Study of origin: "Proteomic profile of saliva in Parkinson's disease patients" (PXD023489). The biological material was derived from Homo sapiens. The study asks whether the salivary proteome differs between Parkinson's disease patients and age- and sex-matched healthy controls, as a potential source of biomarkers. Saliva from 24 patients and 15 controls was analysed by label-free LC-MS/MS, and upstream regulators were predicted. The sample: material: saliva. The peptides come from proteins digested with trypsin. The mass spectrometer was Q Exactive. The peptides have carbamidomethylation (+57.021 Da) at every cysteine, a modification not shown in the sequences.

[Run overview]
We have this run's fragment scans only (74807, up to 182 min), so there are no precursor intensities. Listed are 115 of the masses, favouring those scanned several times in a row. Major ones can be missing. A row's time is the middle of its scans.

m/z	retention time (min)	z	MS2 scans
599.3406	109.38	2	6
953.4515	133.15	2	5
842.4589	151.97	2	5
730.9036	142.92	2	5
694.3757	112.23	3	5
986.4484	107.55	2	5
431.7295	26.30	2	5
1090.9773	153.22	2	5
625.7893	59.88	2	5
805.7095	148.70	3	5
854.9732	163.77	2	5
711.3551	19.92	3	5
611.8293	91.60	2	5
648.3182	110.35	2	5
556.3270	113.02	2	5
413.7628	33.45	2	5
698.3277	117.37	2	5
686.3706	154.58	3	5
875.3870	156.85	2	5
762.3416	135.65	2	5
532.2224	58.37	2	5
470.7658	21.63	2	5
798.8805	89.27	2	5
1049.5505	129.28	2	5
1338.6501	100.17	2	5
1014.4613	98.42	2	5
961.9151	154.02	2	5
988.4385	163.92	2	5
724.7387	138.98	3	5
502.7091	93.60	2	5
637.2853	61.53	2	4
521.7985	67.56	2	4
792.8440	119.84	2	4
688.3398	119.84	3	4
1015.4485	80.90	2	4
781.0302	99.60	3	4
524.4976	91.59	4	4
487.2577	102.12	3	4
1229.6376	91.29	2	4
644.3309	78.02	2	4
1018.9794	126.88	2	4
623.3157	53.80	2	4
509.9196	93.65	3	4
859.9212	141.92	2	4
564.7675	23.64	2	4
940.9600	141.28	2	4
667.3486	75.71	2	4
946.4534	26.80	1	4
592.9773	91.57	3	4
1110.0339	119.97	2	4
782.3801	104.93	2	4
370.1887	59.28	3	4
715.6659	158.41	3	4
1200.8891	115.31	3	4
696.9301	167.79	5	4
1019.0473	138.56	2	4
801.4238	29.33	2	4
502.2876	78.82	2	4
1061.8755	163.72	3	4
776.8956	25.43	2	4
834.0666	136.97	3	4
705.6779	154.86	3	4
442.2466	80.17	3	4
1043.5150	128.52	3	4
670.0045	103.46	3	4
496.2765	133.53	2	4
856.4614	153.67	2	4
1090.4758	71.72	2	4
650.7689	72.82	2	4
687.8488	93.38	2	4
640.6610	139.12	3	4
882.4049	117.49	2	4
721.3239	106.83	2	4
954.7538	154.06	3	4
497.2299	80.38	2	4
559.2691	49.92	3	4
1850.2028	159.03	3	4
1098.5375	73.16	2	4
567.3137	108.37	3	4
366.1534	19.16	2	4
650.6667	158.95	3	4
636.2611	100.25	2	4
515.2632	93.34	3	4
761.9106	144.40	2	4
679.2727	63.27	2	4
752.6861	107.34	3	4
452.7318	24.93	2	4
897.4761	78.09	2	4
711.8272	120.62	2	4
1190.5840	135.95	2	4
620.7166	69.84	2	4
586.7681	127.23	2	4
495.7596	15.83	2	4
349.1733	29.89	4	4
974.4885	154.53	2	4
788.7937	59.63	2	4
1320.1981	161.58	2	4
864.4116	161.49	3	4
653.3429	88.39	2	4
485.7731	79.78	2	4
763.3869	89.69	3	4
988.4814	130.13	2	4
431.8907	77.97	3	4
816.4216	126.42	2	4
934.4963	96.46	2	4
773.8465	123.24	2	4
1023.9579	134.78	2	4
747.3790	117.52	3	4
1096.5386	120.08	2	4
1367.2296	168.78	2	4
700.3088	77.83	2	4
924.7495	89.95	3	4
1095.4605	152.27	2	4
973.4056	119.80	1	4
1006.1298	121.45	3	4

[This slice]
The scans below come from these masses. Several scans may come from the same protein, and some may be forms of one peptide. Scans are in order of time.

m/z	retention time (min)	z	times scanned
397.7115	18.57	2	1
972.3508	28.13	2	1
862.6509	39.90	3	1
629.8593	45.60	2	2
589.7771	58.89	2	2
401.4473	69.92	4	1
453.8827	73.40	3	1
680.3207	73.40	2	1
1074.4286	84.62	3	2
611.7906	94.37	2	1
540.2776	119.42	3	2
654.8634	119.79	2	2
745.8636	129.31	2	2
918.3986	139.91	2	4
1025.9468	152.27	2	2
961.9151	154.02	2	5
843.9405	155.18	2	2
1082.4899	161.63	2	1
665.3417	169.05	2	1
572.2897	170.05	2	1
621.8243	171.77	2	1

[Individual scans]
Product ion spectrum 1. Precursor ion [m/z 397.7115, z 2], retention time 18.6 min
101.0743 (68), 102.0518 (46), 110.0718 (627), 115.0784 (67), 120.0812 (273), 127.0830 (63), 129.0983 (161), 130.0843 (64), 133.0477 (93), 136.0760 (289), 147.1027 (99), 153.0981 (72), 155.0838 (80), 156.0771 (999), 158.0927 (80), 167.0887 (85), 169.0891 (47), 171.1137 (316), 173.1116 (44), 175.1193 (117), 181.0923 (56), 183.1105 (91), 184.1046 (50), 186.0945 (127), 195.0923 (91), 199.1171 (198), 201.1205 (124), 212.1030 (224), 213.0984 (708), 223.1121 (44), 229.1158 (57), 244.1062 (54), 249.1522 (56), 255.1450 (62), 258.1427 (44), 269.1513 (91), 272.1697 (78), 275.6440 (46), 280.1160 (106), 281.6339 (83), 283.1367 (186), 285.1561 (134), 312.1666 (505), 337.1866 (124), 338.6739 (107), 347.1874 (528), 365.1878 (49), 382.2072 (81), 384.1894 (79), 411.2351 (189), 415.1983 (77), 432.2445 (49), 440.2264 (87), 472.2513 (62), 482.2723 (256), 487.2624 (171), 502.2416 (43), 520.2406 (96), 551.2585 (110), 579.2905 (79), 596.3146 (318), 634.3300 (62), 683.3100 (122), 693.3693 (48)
Candidates:
1) TPNAVVGH, probability 0.99
Protein: Cysteine-rich secretory protein 3 (CRISP3, P54108)
Assignments:
* 156.0771 = y1
* 213.0984 = y2
* 312.1666 = y3
* 411.2351 = y4
* 482.2723 = y5
* 596.3146 = y6
* 693.3693 = y7
* 347.1874 = y7²⁺
* 384.1894 = b4
* 579.2905 = y6-NH3
* 338.6739 = y7-NH3²⁺
* 171.1137 = a2
* 285.1561 = a3
* 212.1030 = PN internal
* 382.2072 = PNAV internal
* 110.0718 = imm. H

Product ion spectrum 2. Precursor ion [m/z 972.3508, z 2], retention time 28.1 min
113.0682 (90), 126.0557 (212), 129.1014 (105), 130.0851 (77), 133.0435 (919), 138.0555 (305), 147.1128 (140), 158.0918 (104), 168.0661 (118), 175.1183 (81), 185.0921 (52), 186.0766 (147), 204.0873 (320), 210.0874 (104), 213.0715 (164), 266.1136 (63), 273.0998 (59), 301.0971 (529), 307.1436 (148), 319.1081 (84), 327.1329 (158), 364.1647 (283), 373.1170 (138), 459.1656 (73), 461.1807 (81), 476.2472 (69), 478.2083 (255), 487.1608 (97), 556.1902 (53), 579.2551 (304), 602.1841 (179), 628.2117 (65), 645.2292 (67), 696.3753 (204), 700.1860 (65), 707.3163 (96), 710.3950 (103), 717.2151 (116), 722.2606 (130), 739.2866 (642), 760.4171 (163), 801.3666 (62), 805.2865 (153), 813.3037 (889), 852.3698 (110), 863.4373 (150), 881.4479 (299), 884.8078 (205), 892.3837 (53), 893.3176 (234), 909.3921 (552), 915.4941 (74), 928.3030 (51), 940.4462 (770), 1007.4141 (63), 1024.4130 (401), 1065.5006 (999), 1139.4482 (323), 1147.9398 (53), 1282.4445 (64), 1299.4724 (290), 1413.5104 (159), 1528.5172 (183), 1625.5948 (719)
Candidates:
1) ASCPDNCDDGLCTNGCK, probability 0.99
Protein: Cysteine-rich secretory protein 3 (CRISP3, P54108)
Assignments:
* 147.1128 = y1
* 307.1436 = y2
* 364.1647 = y3
* 478.2083 = y4
* 579.2551 = y5
* 739.2866 = y6
* 852.3698 = y7
* 909.3921 = y8
* 1024.4130 = y9
* 1139.4482 = y10
* 1299.4724 = y11
* 1413.5104 = y12
* 1625.5948 = y14
* 813.3037 = y14²⁺
* 893.3176 = y15²⁺
* 319.1081 = b3
* 645.2292 = b6
* 129.1014 = y1-H2O
* 130.0851 = y1-NH3
* 461.1807 = y4-NH3
* 722.2606 = y6-NH3
* 1282.4445 = y11-NH3
* 884.8078 = y15-NH3²⁺
* 301.0971 = b3-H2O
* 373.1170 = CPD internal
* 487.1608 = CPDN internal
* 602.1841 = PDNCD internal
* 717.2151 = PDNCDD internal
* 133.0435 = imm. C(cam)

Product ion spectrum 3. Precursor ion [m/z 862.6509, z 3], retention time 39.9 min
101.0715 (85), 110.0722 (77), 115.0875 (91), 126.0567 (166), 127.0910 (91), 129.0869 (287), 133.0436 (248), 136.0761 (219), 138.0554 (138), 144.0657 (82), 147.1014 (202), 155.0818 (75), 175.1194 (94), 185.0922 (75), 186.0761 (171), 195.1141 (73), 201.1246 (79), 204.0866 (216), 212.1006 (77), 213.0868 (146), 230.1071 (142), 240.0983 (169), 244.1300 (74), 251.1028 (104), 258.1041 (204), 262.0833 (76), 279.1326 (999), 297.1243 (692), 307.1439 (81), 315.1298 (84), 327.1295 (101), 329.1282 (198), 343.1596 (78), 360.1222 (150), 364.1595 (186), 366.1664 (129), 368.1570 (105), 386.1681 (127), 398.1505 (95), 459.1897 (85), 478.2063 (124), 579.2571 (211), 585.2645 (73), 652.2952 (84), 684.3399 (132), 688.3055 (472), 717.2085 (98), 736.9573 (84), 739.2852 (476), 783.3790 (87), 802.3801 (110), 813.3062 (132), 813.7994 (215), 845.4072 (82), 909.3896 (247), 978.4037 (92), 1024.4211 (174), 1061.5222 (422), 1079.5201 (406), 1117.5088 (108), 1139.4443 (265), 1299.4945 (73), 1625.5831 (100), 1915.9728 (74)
Compared with scan 2, the neutral mass is about 642.24 Da heavier. Recurring here: scan 2's y5, y6, y8, y9, y10, y11, y14 and y14²⁺.
Candidates:
1) EQGAPCASCPDNCDDGLCTNGCK, probability 0.99
Protein: Cysteine-rich secretory protein 3 (CRISP3, P54108)
Assignments:
* 307.1439 = y2
* 364.1595 = y3
* 478.2063 = y4
* 579.2571 = y5
* 739.2852 = y6
* 909.3896 = y8
* 1024.4211 = y9
* 1139.4443 = y10
* 1299.4945 = y11
* 1625.5831 = y14
* 813.3062 = y14²⁺
* 258.1041 = b2
* 315.1298 = b3
* 386.1681 = b4
* 240.0983 = b2-H2O
* 297.1243 = b3-H2O
* 368.1570 = b4-H2O
* 327.1295 = PDN internal
* 329.1282 = APC internal
* 101.0715 = imm. Q
* 133.0436 = imm. C(cam)

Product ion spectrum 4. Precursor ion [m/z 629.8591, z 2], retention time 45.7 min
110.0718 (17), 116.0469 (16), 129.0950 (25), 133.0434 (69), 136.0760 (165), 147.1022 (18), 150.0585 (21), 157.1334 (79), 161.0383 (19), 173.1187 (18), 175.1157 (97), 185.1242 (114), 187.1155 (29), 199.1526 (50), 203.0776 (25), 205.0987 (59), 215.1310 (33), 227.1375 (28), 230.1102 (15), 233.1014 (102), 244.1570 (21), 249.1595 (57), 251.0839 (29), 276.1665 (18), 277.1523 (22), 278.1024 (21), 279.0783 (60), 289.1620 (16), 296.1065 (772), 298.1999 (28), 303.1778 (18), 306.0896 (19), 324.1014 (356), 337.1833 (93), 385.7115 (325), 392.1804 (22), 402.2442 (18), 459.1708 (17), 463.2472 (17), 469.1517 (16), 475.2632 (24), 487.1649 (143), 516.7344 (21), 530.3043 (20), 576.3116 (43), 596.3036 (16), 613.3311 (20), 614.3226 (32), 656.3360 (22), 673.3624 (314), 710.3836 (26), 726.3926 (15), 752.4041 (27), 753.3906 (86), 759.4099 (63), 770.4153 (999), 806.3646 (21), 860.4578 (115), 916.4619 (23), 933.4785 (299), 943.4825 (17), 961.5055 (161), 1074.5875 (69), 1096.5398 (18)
Candidates:
1) ALLTTQTQVQR, probability 0.90
Protein: Cysteine-rich secretory protein 3 (CRISP3, P54108)
Assignments:
* 303.1778 = y2
* 402.2442 = y3
* 530.3043 = y4
* 759.4099 = y6
* 860.4578 = y7
* 961.5055 = y8
* 1074.5875 = y9
* 614.3226 = y5-NH3
* 157.1334 = a2

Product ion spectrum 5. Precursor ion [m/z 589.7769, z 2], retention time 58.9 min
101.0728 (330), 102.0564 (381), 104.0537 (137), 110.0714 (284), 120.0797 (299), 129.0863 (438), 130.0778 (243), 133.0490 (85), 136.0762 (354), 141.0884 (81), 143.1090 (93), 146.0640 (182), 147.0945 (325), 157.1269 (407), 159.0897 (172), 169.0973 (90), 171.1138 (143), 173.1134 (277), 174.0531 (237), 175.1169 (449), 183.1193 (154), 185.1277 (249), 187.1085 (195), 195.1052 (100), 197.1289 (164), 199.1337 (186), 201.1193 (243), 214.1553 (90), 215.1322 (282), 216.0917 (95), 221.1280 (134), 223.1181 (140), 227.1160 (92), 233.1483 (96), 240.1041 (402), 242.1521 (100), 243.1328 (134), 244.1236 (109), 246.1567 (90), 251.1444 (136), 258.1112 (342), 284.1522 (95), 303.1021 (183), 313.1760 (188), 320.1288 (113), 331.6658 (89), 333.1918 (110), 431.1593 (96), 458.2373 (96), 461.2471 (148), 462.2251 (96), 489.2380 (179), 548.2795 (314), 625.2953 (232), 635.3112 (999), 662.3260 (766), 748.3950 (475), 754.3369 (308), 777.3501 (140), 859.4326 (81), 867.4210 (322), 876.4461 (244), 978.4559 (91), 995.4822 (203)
Candidates:
1) (ac)-MEQLSSANTR, probability 0.99
Protein: Leukocyte elastase inhibitor (SERPINB1, P30740)
Assignments:
* 175.1169 = y1
* 461.2471 = y4
* 548.2795 = y5
* 635.3112 = y6
* 748.3950 = y7
* 876.4461 = y8
* 303.1021 = b2
* 431.1593 = b3
* 859.4326 = y8-NH3
* 146.0640 = a1
* 102.0564 = imm. E
* 104.0537 = imm. M

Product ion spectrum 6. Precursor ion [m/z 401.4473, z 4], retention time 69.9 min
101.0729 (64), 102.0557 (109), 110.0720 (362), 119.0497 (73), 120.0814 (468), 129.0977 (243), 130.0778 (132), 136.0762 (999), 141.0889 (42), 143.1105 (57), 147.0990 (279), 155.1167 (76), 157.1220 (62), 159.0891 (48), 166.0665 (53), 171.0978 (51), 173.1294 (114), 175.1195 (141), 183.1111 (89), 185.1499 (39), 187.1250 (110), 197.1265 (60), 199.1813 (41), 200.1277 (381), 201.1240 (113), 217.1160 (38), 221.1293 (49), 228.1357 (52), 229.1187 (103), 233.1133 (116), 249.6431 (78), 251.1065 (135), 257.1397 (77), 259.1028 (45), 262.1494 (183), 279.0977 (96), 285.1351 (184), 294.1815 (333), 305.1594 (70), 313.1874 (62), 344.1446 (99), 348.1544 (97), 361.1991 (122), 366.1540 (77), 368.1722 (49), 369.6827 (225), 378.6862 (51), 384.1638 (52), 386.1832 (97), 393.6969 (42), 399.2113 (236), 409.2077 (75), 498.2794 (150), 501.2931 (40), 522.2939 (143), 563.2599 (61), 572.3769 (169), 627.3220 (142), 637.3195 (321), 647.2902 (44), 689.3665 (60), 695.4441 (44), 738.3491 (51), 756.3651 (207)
Candidates:
1) TFHFNTVEEVHSR, probability 0.99
Protein: Leukocyte elastase inhibitor (SERPINB1, P30740)
Assignments:
* 175.1195 = y1
* 262.1494 = y2
* 399.2113 = y3
* 498.2794 = y4
* 249.6431 = y4²⁺
* 627.3220 = y5
* 756.3651 = y6
* 378.6862 = y6²⁺
* 386.1832 = b3
* 647.2902 = b5
* 305.1594 = y5-H2O²⁺
* 738.3491 = y6-H2O
* 369.6827 = y6-H2O²⁺
* 368.1722 = b3-H2O
* 221.1293 = a2
* 102.0557 = imm. E
* 110.0720 = imm. H
* 120.0814 = imm. F

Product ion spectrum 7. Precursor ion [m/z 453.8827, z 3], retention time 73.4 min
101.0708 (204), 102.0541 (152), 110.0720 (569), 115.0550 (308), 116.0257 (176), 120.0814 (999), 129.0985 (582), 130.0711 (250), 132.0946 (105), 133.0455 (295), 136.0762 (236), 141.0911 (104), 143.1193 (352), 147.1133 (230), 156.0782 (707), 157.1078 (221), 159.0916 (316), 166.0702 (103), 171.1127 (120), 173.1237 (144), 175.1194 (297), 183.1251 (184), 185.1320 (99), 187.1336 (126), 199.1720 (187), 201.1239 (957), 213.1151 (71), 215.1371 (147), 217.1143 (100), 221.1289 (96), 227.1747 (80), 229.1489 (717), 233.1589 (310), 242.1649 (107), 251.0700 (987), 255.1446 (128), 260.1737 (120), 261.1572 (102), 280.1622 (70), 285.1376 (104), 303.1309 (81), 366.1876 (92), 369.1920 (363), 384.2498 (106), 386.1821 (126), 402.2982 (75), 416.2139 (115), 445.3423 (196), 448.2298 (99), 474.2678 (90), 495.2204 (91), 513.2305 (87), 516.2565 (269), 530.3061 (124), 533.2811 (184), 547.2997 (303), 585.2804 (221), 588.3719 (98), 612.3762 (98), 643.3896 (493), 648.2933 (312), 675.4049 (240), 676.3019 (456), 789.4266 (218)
Compared with scan 6, this peptide measures about 243.13 Da lighter. The peaks in common include that scan's b3. Moved by the same mass: scan 6's y3 to 156.0782 (y1 here), y4 to 255.1446 (y2 here), y6 to 513.2305 (y4 here).
Candidates:
1) TFHFNTVEEVH, probability 0.60
Protein: Leukocyte elastase inhibitor (SERPINB1, P30740), if the peptide is right
Assignments:
* 156.0782 = y1
* 255.1446 = y2
* 513.2305 = y4
* 386.1821 = b3
* 495.2204 = y4-H2O
* 221.1289 = a2
* 102.0541 = imm. E
* 110.0720 = imm. H
* 120.0814 = imm. F

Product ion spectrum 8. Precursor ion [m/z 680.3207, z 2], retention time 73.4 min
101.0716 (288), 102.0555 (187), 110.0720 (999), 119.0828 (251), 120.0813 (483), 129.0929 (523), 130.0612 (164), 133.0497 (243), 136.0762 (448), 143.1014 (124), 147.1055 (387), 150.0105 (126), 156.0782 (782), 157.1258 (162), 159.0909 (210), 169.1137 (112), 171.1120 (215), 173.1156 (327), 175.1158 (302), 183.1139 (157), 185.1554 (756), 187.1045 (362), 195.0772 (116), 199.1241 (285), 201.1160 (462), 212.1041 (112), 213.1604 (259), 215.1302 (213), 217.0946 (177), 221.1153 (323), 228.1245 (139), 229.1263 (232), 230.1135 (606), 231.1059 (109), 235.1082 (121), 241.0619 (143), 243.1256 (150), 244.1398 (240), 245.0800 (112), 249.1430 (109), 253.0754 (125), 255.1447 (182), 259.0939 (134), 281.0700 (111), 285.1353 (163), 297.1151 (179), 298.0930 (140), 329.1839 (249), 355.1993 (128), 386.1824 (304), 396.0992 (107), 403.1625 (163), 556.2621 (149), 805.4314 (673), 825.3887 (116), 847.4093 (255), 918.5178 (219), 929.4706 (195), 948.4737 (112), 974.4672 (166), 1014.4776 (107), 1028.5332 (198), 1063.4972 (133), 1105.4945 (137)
Against scan 6, the neutral mass is about 243.13 Da lighter. Recurring here: scan 6's b3. Moved by the same mass: that scan's y3 to 156.0782 (y1 here), y4 to 255.1447 (y2 here).
Candidates:
1) TFHFNTVEEVH, probability 0.98
Protein: Leukocyte elastase inhibitor (SERPINB1, P30740)
Assignments:
* 156.0782 = y1
* 255.1447 = y2
* 974.4672 = y8
* 556.2621 = y9²⁺
* 386.1824 = b3
* 847.4093 = b7
* 1105.4945 = b9
* 102.0555 = imm. E
* 110.0720 = imm. H
* 120.0813 = imm. F

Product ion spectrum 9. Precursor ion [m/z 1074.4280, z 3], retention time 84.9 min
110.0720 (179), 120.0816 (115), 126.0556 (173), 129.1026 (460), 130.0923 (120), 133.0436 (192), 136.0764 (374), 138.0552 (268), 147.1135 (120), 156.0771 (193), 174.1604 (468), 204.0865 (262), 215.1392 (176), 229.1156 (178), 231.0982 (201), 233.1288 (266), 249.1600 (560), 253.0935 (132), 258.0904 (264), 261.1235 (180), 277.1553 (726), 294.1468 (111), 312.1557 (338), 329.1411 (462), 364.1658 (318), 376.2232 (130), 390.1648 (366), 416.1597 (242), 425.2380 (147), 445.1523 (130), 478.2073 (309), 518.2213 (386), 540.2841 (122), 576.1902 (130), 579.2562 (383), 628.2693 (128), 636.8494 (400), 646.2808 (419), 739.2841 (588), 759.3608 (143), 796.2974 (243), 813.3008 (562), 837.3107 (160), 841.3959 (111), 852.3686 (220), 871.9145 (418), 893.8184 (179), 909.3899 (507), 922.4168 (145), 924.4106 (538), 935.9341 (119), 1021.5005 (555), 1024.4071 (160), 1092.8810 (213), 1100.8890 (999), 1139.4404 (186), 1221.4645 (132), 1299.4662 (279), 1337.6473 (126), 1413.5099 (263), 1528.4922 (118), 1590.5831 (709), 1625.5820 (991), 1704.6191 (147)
Compared with scan 3, the neutral mass is about 635.33 Da heavier. The peaks in common include scan 3's y5, y6, y8, y9, y10, y11, y14 and y14²⁺. Shifted by that mass: scan 3's b4 to 1021.5005 (b9 here).
Candidates:
1) LYVPYEQGAPCASCPDNCDDGLCTNGCK, probability 0.99
Protein: Cysteine-rich secretory protein 3 (CRISP3, P54108)
Assignments:
* 147.1135 = y1
* 364.1658 = y3
* 478.2073 = y4
* 579.2562 = y5
* 739.2841 = y6
* 852.3686 = y7
* 909.3899 = y8
* 1024.4071 = y9
* 1139.4404 = y10
* 1299.4662 = y11
* 1413.5099 = y12
* 1625.5820 = y14
* 813.3008 = y14²⁺
* 1100.8890 = y19²⁺
* 277.1553 = b2
* 376.2232 = b3
* 1021.5005 = b9
* 129.1026 = y1-H2O
* 231.0982 = y4-NH3²⁺
* 249.1600 = a2
* 233.1288 = PY-CO internal
* 258.0904 = PC internal
* 261.1235 = PY internal
* 390.1648 = PYE internal
* 416.1597 = PCAS internal
* 518.2213 = PYEQ internal
* 576.1902 = PCASC internal
* 646.2808 = PYEQGA internal
* 133.0436 = imm. C(cam)
* 136.0764 = imm. Y

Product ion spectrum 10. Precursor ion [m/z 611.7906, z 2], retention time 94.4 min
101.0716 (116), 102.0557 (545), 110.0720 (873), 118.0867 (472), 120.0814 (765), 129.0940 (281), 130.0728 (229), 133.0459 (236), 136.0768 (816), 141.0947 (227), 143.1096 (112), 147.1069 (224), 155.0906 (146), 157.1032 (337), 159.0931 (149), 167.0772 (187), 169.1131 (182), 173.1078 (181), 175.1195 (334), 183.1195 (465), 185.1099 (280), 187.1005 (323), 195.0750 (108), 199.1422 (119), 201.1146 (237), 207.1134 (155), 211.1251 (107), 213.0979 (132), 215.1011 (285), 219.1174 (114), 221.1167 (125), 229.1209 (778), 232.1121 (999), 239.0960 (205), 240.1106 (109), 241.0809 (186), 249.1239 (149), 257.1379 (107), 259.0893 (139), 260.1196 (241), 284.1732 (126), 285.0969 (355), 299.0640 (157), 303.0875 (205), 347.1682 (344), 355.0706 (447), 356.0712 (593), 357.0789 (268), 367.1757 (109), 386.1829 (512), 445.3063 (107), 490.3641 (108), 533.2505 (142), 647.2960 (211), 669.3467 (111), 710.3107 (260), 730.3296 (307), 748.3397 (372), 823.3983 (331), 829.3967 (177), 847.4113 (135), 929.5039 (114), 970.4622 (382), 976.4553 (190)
Compared with scan 8, this peptide measures about 137.06 Da lighter. Recurring here: scan 8's b3 and b7. Shifted by that mass: that scan's y2 to 118.0867 (y1 here).
Candidates:
1) TFHFNTVEEV, probability 0.99
Protein: Leukocyte elastase inhibitor (SERPINB1, P30740)
Assignments:
* 118.0867 = y1
* 249.1239 = b2
* 386.1829 = b3
* 533.2505 = b4
* 647.2960 = b5
* 748.3397 = b6
* 847.4113 = b7
* 976.4553 = b8
* 229.1209 = y2-H2O
* 730.3296 = b6-H2O
* 829.3967 = b7-H2O
* 102.0557 = imm. E
* 110.0720 = imm. H
* 120.0814 = imm. F

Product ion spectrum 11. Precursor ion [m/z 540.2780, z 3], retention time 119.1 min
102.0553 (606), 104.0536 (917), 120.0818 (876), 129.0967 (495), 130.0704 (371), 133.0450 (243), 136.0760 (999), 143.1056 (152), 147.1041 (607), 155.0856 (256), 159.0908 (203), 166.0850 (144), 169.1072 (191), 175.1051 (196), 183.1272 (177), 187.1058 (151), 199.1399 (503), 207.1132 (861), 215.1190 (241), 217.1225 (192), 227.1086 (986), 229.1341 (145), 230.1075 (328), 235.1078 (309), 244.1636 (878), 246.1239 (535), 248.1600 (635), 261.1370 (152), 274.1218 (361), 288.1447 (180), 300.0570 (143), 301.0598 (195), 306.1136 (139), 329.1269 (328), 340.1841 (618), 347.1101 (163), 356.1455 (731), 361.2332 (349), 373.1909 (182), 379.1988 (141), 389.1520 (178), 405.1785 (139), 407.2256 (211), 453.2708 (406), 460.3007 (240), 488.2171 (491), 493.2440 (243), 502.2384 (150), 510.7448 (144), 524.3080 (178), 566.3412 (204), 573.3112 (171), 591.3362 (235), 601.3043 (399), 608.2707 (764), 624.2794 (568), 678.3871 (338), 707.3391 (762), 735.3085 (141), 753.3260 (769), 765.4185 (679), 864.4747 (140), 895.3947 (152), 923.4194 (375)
Candidates:
1) IPELLASGMVDNMTK, probability 0.99
Protein: Leukocyte elastase inhibitor (SERPINB1, P30740)
Assignments:
* 248.1600 = y2
* 379.1988 = y3
* 493.2440 = y4
* 608.2707 = y5
* 707.3391 = y6
* 895.3947 = y8
* 340.1841 = b3
* 453.2708 = b4
* 102.0553 = imm. E
* 104.0536 = imm. M

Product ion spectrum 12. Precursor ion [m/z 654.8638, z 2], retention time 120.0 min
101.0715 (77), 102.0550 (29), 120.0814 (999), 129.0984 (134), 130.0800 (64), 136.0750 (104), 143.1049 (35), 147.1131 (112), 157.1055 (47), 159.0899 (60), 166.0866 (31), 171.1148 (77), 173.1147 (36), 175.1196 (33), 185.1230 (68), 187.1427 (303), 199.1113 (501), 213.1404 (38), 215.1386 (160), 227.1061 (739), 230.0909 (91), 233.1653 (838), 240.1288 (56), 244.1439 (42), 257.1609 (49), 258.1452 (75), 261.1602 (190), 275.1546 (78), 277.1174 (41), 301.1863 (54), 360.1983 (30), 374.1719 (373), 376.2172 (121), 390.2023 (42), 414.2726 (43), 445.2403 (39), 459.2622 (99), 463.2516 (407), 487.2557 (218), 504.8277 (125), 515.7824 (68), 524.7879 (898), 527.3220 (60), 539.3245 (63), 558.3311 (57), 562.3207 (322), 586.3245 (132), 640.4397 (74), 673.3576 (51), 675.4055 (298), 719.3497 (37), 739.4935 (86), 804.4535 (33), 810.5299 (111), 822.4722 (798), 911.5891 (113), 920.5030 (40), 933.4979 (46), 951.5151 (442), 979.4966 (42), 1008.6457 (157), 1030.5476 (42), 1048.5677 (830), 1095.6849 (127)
Candidates:
1) FLPEFLVSTQK, probability 0.99
Protein: Leukocyte elastase inhibitor (SERPINB1, P30740)
Assignments:
* 147.1131 = y1
* 376.2172 = y3
* 463.2516 = y4
* 562.3207 = y5
* 675.4055 = y6
* 822.4722 = y7
* 951.5151 = y8
* 1048.5677 = y9
* 524.7879 = y9²⁺
* 261.1602 = b2
* 487.2557 = b4
* 257.1609 = y2-H2O
* 258.1452 = y2-NH3
* 445.2403 = y4-H2O
* 515.7824 = y9-H2O²⁺
* 233.1653 = a2
* 459.2622 = a4
* 277.1174 = EF internal
* 374.1719 = PEF internal
* 390.2023 = EFL internal
* 586.3245 = PEFLV internal
* 673.3576 = PEFLVS internal
* 101.0715 = imm. Q
* 102.0550 = imm. E
* 120.0814 = imm. F

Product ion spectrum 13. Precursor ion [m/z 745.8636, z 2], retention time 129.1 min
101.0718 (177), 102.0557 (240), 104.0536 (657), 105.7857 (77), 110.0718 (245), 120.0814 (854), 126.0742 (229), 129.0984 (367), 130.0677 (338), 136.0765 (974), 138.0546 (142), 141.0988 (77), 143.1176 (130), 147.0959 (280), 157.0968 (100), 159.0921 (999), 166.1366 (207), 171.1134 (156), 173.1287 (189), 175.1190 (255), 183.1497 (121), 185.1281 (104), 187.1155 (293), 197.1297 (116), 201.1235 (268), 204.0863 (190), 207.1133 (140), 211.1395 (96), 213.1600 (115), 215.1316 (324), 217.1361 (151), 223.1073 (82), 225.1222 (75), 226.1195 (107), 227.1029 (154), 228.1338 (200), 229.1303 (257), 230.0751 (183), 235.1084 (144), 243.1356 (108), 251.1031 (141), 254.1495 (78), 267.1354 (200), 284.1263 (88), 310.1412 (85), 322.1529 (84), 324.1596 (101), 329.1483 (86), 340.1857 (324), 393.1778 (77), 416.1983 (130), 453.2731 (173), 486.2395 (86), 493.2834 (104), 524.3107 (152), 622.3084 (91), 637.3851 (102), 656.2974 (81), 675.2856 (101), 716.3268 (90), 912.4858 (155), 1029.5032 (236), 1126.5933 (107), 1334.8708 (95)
Against scan 11, the neutral mass is about 128.10 Da lighter. Shared peaks include scan 11's b3 and b4. Shifted by that mass: that scan's y3 to 251.1031 (y2 here).
Candidates:
1) IPELLASGMVDNMT, probability 0.80
Protein: Leukocyte elastase inhibitor (SERPINB1, P30740), if the peptide is right
Assignments:
* 251.1031 = y2
* 340.1857 = b3
* 453.2731 = b4
* 637.3851 = b6
* 912.4858 = b9
* 1126.5933 = b11
* 102.0557 = y1-H2O
* 183.1497 = a2
* 104.0536 = imm. M

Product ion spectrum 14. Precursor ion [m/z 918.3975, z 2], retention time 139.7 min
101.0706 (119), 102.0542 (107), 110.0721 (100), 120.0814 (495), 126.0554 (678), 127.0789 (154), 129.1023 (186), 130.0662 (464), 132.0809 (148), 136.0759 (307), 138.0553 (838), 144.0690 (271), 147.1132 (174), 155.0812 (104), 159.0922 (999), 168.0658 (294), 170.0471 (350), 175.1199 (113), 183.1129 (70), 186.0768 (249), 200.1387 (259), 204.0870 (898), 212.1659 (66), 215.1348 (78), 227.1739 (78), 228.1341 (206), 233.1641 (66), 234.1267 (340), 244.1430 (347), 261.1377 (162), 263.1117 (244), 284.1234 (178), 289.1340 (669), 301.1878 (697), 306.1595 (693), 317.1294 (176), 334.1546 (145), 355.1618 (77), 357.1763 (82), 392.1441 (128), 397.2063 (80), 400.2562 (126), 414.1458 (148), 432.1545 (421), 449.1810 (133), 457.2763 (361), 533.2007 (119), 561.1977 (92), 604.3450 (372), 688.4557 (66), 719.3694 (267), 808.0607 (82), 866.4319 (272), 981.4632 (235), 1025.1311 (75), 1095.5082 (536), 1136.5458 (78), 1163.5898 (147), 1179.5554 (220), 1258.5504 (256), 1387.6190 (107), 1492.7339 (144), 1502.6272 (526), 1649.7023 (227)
Candidates:
1) WFDEYNDFDFGVGPK, probability 0.99
Protein: Cysteine-rich secretory protein 3 (CRISP3, P54108)
Assignments:
* 147.1132 = y1
* 301.1878 = y3
* 400.2562 = y4
* 457.2763 = y5
* 604.3450 = y6
* 719.3694 = y7
* 866.4319 = y8
* 981.4632 = y9
* 1095.5082 = y10
* 1258.5504 = y11
* 1387.6190 = y12
* 1502.6272 = y13
* 1649.7023 = y14
* 334.1546 = b2
* 449.1810 = b3
* 129.1023 = y1-H2O
* 306.1595 = a2
* 155.0812 = GP internal
* 392.1441 = FDE internal
* 102.0542 = imm. E
* 120.0814 = imm. F
* 136.0759 = imm. Y
* 159.0922 = imm. W

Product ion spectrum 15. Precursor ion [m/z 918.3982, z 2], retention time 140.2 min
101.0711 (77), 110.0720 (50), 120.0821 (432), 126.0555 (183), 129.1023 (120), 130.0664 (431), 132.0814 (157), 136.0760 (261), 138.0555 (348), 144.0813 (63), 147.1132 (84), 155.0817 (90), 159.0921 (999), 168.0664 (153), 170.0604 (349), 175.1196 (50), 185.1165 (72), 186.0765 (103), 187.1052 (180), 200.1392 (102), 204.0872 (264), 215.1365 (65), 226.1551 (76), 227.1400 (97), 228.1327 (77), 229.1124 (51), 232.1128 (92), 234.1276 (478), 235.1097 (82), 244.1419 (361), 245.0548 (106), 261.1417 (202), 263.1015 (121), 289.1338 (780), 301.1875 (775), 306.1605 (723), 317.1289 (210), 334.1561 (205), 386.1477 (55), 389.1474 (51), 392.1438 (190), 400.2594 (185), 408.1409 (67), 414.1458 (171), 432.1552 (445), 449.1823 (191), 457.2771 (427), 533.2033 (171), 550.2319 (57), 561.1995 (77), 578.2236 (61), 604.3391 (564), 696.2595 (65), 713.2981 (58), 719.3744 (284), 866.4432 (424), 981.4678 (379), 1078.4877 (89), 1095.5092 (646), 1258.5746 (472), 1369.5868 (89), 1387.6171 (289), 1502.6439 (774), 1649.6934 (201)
The same precursor as scan 14. Shared peaks include scan 14's y7, y8, y9, y10, y11, y12, y13 and y14.
Candidates:
1) WFDEYNDFDFGVGPK, probability 0.99
Protein: Cysteine-rich secretory protein 3 (CRISP3, P54108)
Assignments:
* 147.1132 = y1
* 301.1875 = y3
* 400.2594 = y4
* 457.2771 = y5
* 604.3391 = y6
* 719.3744 = y7
* 866.4432 = y8
* 981.4678 = y9
* 1095.5092 = y10
* 1258.5746 = y11
* 1387.6171 = y12
* 1502.6439 = y13
* 1649.6934 = y14
* 334.1561 = b2
* 449.1823 = b3
* 578.2236 = b4
* 129.1023 = y1-H2O
* 226.1551 = y2-H2O
* 227.1400 = y2-NH3
* 1078.4877 = y10-NH3
* 306.1605 = a2
* 550.2319 = a4
* 155.0817 = GP internal
* 235.1097 = FD-CO internal
* 263.1015 = FD internal
* 392.1438 = FDE internal
* 408.1409 = DEY internal
* 120.0821 = imm. F
* 136.0760 = imm. Y
* 159.0921 = imm. W

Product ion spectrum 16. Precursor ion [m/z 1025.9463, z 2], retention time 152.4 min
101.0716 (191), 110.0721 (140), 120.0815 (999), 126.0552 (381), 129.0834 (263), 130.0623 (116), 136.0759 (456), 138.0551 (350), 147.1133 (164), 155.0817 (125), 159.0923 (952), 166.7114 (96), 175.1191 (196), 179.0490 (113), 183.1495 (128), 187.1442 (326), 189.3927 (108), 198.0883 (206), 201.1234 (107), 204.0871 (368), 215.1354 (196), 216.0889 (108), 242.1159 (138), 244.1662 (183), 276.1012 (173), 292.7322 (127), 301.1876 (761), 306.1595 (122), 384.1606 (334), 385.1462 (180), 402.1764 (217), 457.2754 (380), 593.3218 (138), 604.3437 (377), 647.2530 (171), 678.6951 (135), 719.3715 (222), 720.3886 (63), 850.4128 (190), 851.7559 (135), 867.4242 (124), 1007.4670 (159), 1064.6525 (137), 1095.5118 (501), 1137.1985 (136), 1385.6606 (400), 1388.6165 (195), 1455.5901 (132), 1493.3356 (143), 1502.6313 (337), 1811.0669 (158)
Compared with scan 15, the neutral mass is about 215.10 Da heavier. Recurring here: scan 15's y1, y3, y5, y6, y7, y10 and y13.
Candidates:
1) QSWFDEYNDFDFGVGPK, probability 0.99
Protein: Cysteine-rich secretory protein 3 (CRISP3, P54108)
Assignments:
* 147.1133 = y1
* 244.1662 = y2
* 301.1876 = y3
* 457.2754 = y5
* 604.3437 = y6
* 719.3715 = y7
* 1095.5118 = y10
* 1502.6313 = y13
* 402.1764 = b3
* 198.0883 = b2-H2O
* 384.1606 = b3-H2O
* 385.1462 = b3-NH3
* 647.2530 = b5-NH3
* 101.0716 = a1
* 155.0817 = GP internal
* 120.0815 = imm. F
* 136.0759 = imm. Y
* 159.0923 = imm. W

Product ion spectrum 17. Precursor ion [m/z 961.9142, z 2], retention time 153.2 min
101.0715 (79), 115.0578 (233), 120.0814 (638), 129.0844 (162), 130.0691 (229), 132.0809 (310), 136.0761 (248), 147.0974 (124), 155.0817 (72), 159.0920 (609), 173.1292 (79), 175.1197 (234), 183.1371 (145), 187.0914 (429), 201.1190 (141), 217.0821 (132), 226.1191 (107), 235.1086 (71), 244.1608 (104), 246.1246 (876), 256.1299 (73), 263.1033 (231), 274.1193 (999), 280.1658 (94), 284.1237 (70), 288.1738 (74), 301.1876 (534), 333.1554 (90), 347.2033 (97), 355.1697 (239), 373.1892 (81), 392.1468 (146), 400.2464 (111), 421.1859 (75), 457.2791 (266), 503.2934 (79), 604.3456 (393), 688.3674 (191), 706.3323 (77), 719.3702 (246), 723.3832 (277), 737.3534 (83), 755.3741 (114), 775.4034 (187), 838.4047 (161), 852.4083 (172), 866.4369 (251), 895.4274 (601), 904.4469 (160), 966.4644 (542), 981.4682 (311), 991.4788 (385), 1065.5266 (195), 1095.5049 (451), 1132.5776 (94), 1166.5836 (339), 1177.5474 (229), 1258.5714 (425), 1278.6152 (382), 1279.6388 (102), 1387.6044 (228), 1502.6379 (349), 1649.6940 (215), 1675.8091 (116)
Relative to scan 15, this peptide measures about 87.03 Da heavier. Recurring here: that scan's y7, y8, y9, y10, y11, y12, y13 and y14. Shifted by that mass: that scan's b2 to 421.1859 (b3 here).
Candidates:
1) SWFDEYNDFDFGVGPK, probability 0.99
Protein: Cysteine-rich secretory protein 3 (CRISP3, P54108)
Assignments:
* 244.1608 = y2
* 301.1876 = y3
* 457.2791 = y5
* 604.3456 = y6
* 719.3702 = y7
* 866.4369 = y8
* 981.4682 = y9
* 1095.5049 = y10
* 1258.5714 = y11
* 1387.6044 = y12
* 1502.6379 = y13
* 1649.6940 = y14
* 274.1193 = b2
* 421.1859 = b3
* 246.1246 = a2
* 155.0817 = GP internal
* 235.1086 = FD-CO internal
* 263.1033 = FD internal
* 392.1468 = FDE internal
* 120.0814 = imm. F
* 136.0761 = imm. Y
* 159.0920 = imm. W

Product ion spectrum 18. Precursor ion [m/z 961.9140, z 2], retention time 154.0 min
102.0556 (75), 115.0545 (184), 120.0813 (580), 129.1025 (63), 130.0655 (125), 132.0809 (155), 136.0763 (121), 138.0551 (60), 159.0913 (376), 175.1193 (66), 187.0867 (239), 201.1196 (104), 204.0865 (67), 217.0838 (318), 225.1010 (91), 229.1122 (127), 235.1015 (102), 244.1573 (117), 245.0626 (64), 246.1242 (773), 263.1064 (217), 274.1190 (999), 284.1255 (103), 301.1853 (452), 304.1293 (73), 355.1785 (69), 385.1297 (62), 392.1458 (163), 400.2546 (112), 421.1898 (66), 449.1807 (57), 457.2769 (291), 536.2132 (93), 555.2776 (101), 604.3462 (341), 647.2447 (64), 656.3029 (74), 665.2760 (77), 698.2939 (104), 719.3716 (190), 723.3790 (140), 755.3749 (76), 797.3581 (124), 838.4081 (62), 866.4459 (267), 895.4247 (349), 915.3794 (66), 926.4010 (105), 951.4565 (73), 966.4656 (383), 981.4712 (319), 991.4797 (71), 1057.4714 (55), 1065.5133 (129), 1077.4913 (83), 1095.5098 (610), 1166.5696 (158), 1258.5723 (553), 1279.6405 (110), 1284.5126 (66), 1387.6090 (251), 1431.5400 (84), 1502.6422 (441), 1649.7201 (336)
The same precursor as scan 17. Recurring here: that scan's y7, y8, y9, y10, y11, y12, y13 and y14.
Candidates:
1) SWFDEYNDFDFGVGPK, probability 0.99
Protein: Cysteine-rich secretory protein 3 (CRISP3, P54108)
Assignments:
* 301.1853 = y3
* 400.2546 = y4
* 457.2769 = y5
* 604.3462 = y6
* 719.3716 = y7
* 866.4459 = y8
* 981.4712 = y9
* 1095.5098 = y10
* 1258.5723 = y11
* 1387.6090 = y12
* 1502.6422 = y13
* 1649.7201 = y14
* 274.1190 = b2
* 421.1898 = b3
* 536.2132 = b4
* 129.1025 = y1-H2O
* 1077.4913 = y10-H2O
* 647.2447 = b5-H2O
* 246.1242 = a2
* 392.1458 = FDE internal
* 449.1807 = WFD internal
* 102.0556 = imm. E
* 120.0813 = imm. F
* 136.0763 = imm. Y
* 159.0913 = imm. W

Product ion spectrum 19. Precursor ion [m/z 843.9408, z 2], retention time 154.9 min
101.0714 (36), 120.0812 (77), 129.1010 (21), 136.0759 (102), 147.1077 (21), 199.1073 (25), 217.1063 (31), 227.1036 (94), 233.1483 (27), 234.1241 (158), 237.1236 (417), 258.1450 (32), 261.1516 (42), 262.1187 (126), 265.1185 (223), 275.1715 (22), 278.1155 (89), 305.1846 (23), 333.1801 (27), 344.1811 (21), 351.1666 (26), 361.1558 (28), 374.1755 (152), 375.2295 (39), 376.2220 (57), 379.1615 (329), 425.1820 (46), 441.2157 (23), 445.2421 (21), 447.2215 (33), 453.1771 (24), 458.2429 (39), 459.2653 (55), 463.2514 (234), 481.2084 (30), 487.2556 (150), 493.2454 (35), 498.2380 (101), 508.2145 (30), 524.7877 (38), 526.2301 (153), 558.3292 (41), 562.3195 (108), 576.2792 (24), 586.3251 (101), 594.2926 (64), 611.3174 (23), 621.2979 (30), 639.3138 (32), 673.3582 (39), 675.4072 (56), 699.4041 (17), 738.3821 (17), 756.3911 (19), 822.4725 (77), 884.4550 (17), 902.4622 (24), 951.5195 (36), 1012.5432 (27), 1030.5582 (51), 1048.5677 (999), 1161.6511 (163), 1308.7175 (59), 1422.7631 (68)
Relative to scan 12, the neutral mass is about 378.15 Da heavier. Shared peaks include that scan's y3, y4, y5, y6, y7, y8, y9 and y9²⁺. Moved by the same mass: scan 12's b2 to 639.3138 (b5 here).
Candidates:
1) TYNFLPEFLVSTQK, probability 0.99
Protein: Leukocyte elastase inhibitor (SERPINB1, P30740)
Assignments:
* 275.1715 = y2
* 376.2220 = y3
* 463.2514 = y4
* 562.3195 = y5
* 675.4072 = y6
* 822.4725 = y7
* 951.5195 = y8
* 1048.5677 = y9
* 524.7877 = y9²⁺
* 1161.6511 = y10
* 1308.7175 = y11
* 1422.7631 = y12
* 265.1185 = b2
* 379.1615 = b3
* 526.2301 = b4
* 639.3138 = b5
* 129.1010 = y1-H2O
* 258.1450 = y2-NH3
* 445.2421 = y4-H2O
* 1030.5582 = y9-H2O
* 508.2145 = b4-H2O
* 621.2979 = b5-H2O
* 237.1236 = a2
* 351.1666 = a3
* 498.2380 = a4
* 611.3174 = a5
* 199.1073 = PE-CO internal
* 227.1036 = PE internal
* 234.1241 = NF-CO internal
* 262.1187 = NF internal
* 278.1155 = YN internal
* 425.1820 = YNF internal
* 487.2556 = FLPE internal
* 586.3251 = PEFLV internal
* 673.3582 = PEFLVS internal
* 101.0714 = imm. Q
* 120.0812 = imm. F
* 136.0759 = imm. Y

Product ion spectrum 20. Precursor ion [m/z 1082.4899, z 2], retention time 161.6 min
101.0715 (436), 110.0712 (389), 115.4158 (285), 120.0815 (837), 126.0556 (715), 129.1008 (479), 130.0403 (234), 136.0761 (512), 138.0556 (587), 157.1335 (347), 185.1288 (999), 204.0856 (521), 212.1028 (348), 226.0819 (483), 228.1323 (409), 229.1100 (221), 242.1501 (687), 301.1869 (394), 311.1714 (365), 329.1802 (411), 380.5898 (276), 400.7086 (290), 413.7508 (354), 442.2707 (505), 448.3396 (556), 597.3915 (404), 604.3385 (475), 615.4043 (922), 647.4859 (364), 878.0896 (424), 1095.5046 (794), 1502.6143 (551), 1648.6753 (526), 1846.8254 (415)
Relative to scan 16, this peptide measures about 113.09 Da heavier. Shared peaks include scan 16's y3, y6, y10 and y13.
Candidates:
1) IQSWFDEYNDFDFGVGPK, probability 0.90
Protein: Cysteine-rich secretory protein 3 (CRISP3, P54108)
Assignments:
* 301.1869 = y3
* 604.3385 = y6
* 1095.5046 = y10
* 1502.6143 = y13
* 242.1501 = b2
* 329.1802 = b3
* 129.1008 = y1-H2O
* 311.1714 = b3-H2O
* 101.0715 = imm. Q
* 120.0815 = imm. F
* 136.0761 = imm. Y

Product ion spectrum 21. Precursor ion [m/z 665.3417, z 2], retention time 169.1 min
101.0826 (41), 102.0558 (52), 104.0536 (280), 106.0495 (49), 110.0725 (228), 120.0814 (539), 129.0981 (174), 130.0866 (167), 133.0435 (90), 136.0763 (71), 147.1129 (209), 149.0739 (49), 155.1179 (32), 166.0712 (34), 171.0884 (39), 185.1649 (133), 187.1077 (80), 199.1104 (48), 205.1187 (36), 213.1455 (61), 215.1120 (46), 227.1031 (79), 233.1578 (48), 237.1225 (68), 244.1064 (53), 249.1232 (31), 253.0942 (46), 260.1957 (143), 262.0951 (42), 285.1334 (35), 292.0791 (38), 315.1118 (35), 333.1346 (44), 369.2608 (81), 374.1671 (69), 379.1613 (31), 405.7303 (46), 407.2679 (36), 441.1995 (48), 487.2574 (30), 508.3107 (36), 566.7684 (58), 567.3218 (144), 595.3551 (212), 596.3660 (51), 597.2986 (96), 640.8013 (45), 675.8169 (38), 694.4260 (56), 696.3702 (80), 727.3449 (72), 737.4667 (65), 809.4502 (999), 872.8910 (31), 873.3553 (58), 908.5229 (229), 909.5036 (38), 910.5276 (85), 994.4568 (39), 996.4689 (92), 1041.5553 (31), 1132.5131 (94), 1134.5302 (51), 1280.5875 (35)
Candidates: no peptide assigned

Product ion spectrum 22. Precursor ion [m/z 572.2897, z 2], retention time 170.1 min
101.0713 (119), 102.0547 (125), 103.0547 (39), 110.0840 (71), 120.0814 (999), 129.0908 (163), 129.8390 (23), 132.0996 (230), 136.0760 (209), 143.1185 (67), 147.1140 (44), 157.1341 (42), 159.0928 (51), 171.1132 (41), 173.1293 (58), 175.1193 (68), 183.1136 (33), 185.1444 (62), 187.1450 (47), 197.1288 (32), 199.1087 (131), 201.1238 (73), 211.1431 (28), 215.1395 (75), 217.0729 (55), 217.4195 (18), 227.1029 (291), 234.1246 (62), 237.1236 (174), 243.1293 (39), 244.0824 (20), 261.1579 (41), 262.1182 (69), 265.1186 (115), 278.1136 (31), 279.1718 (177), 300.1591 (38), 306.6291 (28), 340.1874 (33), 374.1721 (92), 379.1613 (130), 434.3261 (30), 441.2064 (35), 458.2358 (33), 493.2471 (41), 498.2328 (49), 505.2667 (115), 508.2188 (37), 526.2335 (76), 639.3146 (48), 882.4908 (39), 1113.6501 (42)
Against scan 19, the neutral mass is about 543.30 Da lighter. The peaks in common include that scan's b2, b3, b4 and b5. Moved by the same mass: that scan's y6 to 132.0996 (y1 here), y7 to 279.1718 (y2 here), y9 to 505.2667 (y4 here).
Candidates:
1) TYNFLPEFL, probability 0.99
Protein: Leukocyte elastase inhibitor (SERPINB1, P30740)
Assignments:
* 132.0996 = y1
* 279.1718 = y2
* 505.2667 = y4
* 265.1186 = b2
* 379.1613 = b3
* 526.2335 = b4
* 639.3146 = b5
* 261.1579 = y2-H2O
* 508.2188 = b4-H2O
* 237.1236 = a2
* 498.2328 = a4
* 199.1087 = PE-CO internal
* 211.1431 = LP internal
* 227.1029 = PE internal
* 234.1246 = NF-CO internal
* 262.1182 = NF internal
* 278.1136 = YN internal
* 340.1874 = LPE internal
* 374.1721 = PEF internal
* 102.0547 = imm. E
* 120.0814 = imm. F
* 136.0760 = imm. Y

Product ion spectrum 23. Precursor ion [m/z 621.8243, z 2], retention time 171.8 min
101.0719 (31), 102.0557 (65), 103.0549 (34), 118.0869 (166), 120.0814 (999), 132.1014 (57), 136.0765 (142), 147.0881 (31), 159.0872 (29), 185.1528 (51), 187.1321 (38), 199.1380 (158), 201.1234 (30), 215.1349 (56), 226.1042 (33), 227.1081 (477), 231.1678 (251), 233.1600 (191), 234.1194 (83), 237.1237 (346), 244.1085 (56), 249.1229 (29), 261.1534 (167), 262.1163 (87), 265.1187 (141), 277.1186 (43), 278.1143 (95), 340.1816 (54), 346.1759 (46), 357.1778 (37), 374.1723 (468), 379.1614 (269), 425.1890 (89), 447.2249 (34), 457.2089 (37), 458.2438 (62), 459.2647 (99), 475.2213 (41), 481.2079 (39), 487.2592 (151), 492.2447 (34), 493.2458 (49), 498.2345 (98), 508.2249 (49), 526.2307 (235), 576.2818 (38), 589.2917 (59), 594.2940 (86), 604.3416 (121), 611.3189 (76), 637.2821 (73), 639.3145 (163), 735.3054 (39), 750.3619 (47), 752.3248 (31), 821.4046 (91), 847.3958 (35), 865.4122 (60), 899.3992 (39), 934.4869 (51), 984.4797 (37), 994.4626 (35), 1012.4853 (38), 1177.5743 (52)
Compared with scan 22, the neutral mass is about 99.07 Da heavier. Recurring here: that scan's b2, b3, b4 and b5. Shifted by that mass: scan 22's y1 to 231.1678 (y2 here), y4 to 604.3416 (y5 here).
Candidates:
1) TYNFLPEFLV, probability 0.99
Protein: Leukocyte elastase inhibitor (SERPINB1, P30740)
Assignments:
* 118.0869 = y1
* 231.1678 = y2
* 604.3416 = y5
* 265.1187 = b2
* 379.1614 = b3
* 526.2307 = b4
* 639.3145 = b5
* 865.4122 = b7
* 1012.4853 = b8
* 508.2249 = b4-H2O
* 847.3958 = b7-H2O
* 994.4626 = b8-H2O
* 237.1237 = a2
* 498.2345 = a4
* 611.3189 = a5
* 984.4797 = a8
* 249.1229 = EF-CO internal
* 277.1186 = EF internal
* 278.1143 = YN internal
* 374.1723 = PEF internal
* 487.2592 = FLPE internal
* 102.0557 = imm. E
* 120.0814 = imm. F
* 136.0765 = imm. Y

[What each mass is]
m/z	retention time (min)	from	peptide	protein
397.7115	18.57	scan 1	TPNAVVGH	CRISP3
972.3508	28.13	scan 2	ASCPDNCDDGLCTNGCK	CRISP3
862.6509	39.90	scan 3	EQGAPCASCPDNCDDGLCTNGCK	CRISP3
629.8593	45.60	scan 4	ALLTTQTQVQR	CRISP3
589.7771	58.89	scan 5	(ac)-MEQLSSANTR	SERPINB1
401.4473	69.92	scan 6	TFHFNTVEEVHSR	SERPINB1
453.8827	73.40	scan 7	TFHFNTVEEVH (uncertain)	SERPINB1, if the peptide is right
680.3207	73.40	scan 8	TFHFNTVEEVH	SERPINB1
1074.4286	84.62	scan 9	LYVPYEQGAPCASCPDNCDDGLCTNGCK	CRISP3
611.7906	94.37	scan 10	TFHFNTVEEV	SERPINB1
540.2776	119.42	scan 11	IPELLASGMVDNMTK	SERPINB1
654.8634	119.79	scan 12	FLPEFLVSTQK	SERPINB1
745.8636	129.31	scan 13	IPELLASGMVDNMT (uncertain)	SERPINB1, if the peptide is right
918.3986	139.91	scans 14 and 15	WFDEYNDFDFGVGPK	CRISP3
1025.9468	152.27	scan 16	QSWFDEYNDFDFGVGPK	CRISP3
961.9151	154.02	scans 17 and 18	SWFDEYNDFDFGVGPK	CRISP3
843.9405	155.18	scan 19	TYNFLPEFLVSTQK	SERPINB1
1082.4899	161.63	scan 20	IQSWFDEYNDFDFGVGPK	CRISP3
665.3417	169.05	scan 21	unknown	-
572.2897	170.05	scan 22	TYNFLPEFL	SERPINB1
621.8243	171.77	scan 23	TYNFLPEFLV	SERPINB1

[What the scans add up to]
- Scans 1, 2, 3, 4, 9, 14, 15, 16, 17, 18 and 20: 9 peptides of Cysteine-rich secretory protein 3 (CRISP3, P54108). These scans cover residues 30-40, 113-138 and 181-208 of its 245 residues.
- Scans 5, 6, 8, 10, 11, 12, 19, 22 and 23: 9 peptides of Leukocyte elastase inhibitor (SERPINB1, P30740). These scans cover residues 1-10, 57-69, 97-110 and 144-158 of its 379 residues. Scans 7 and 13 may belong here too.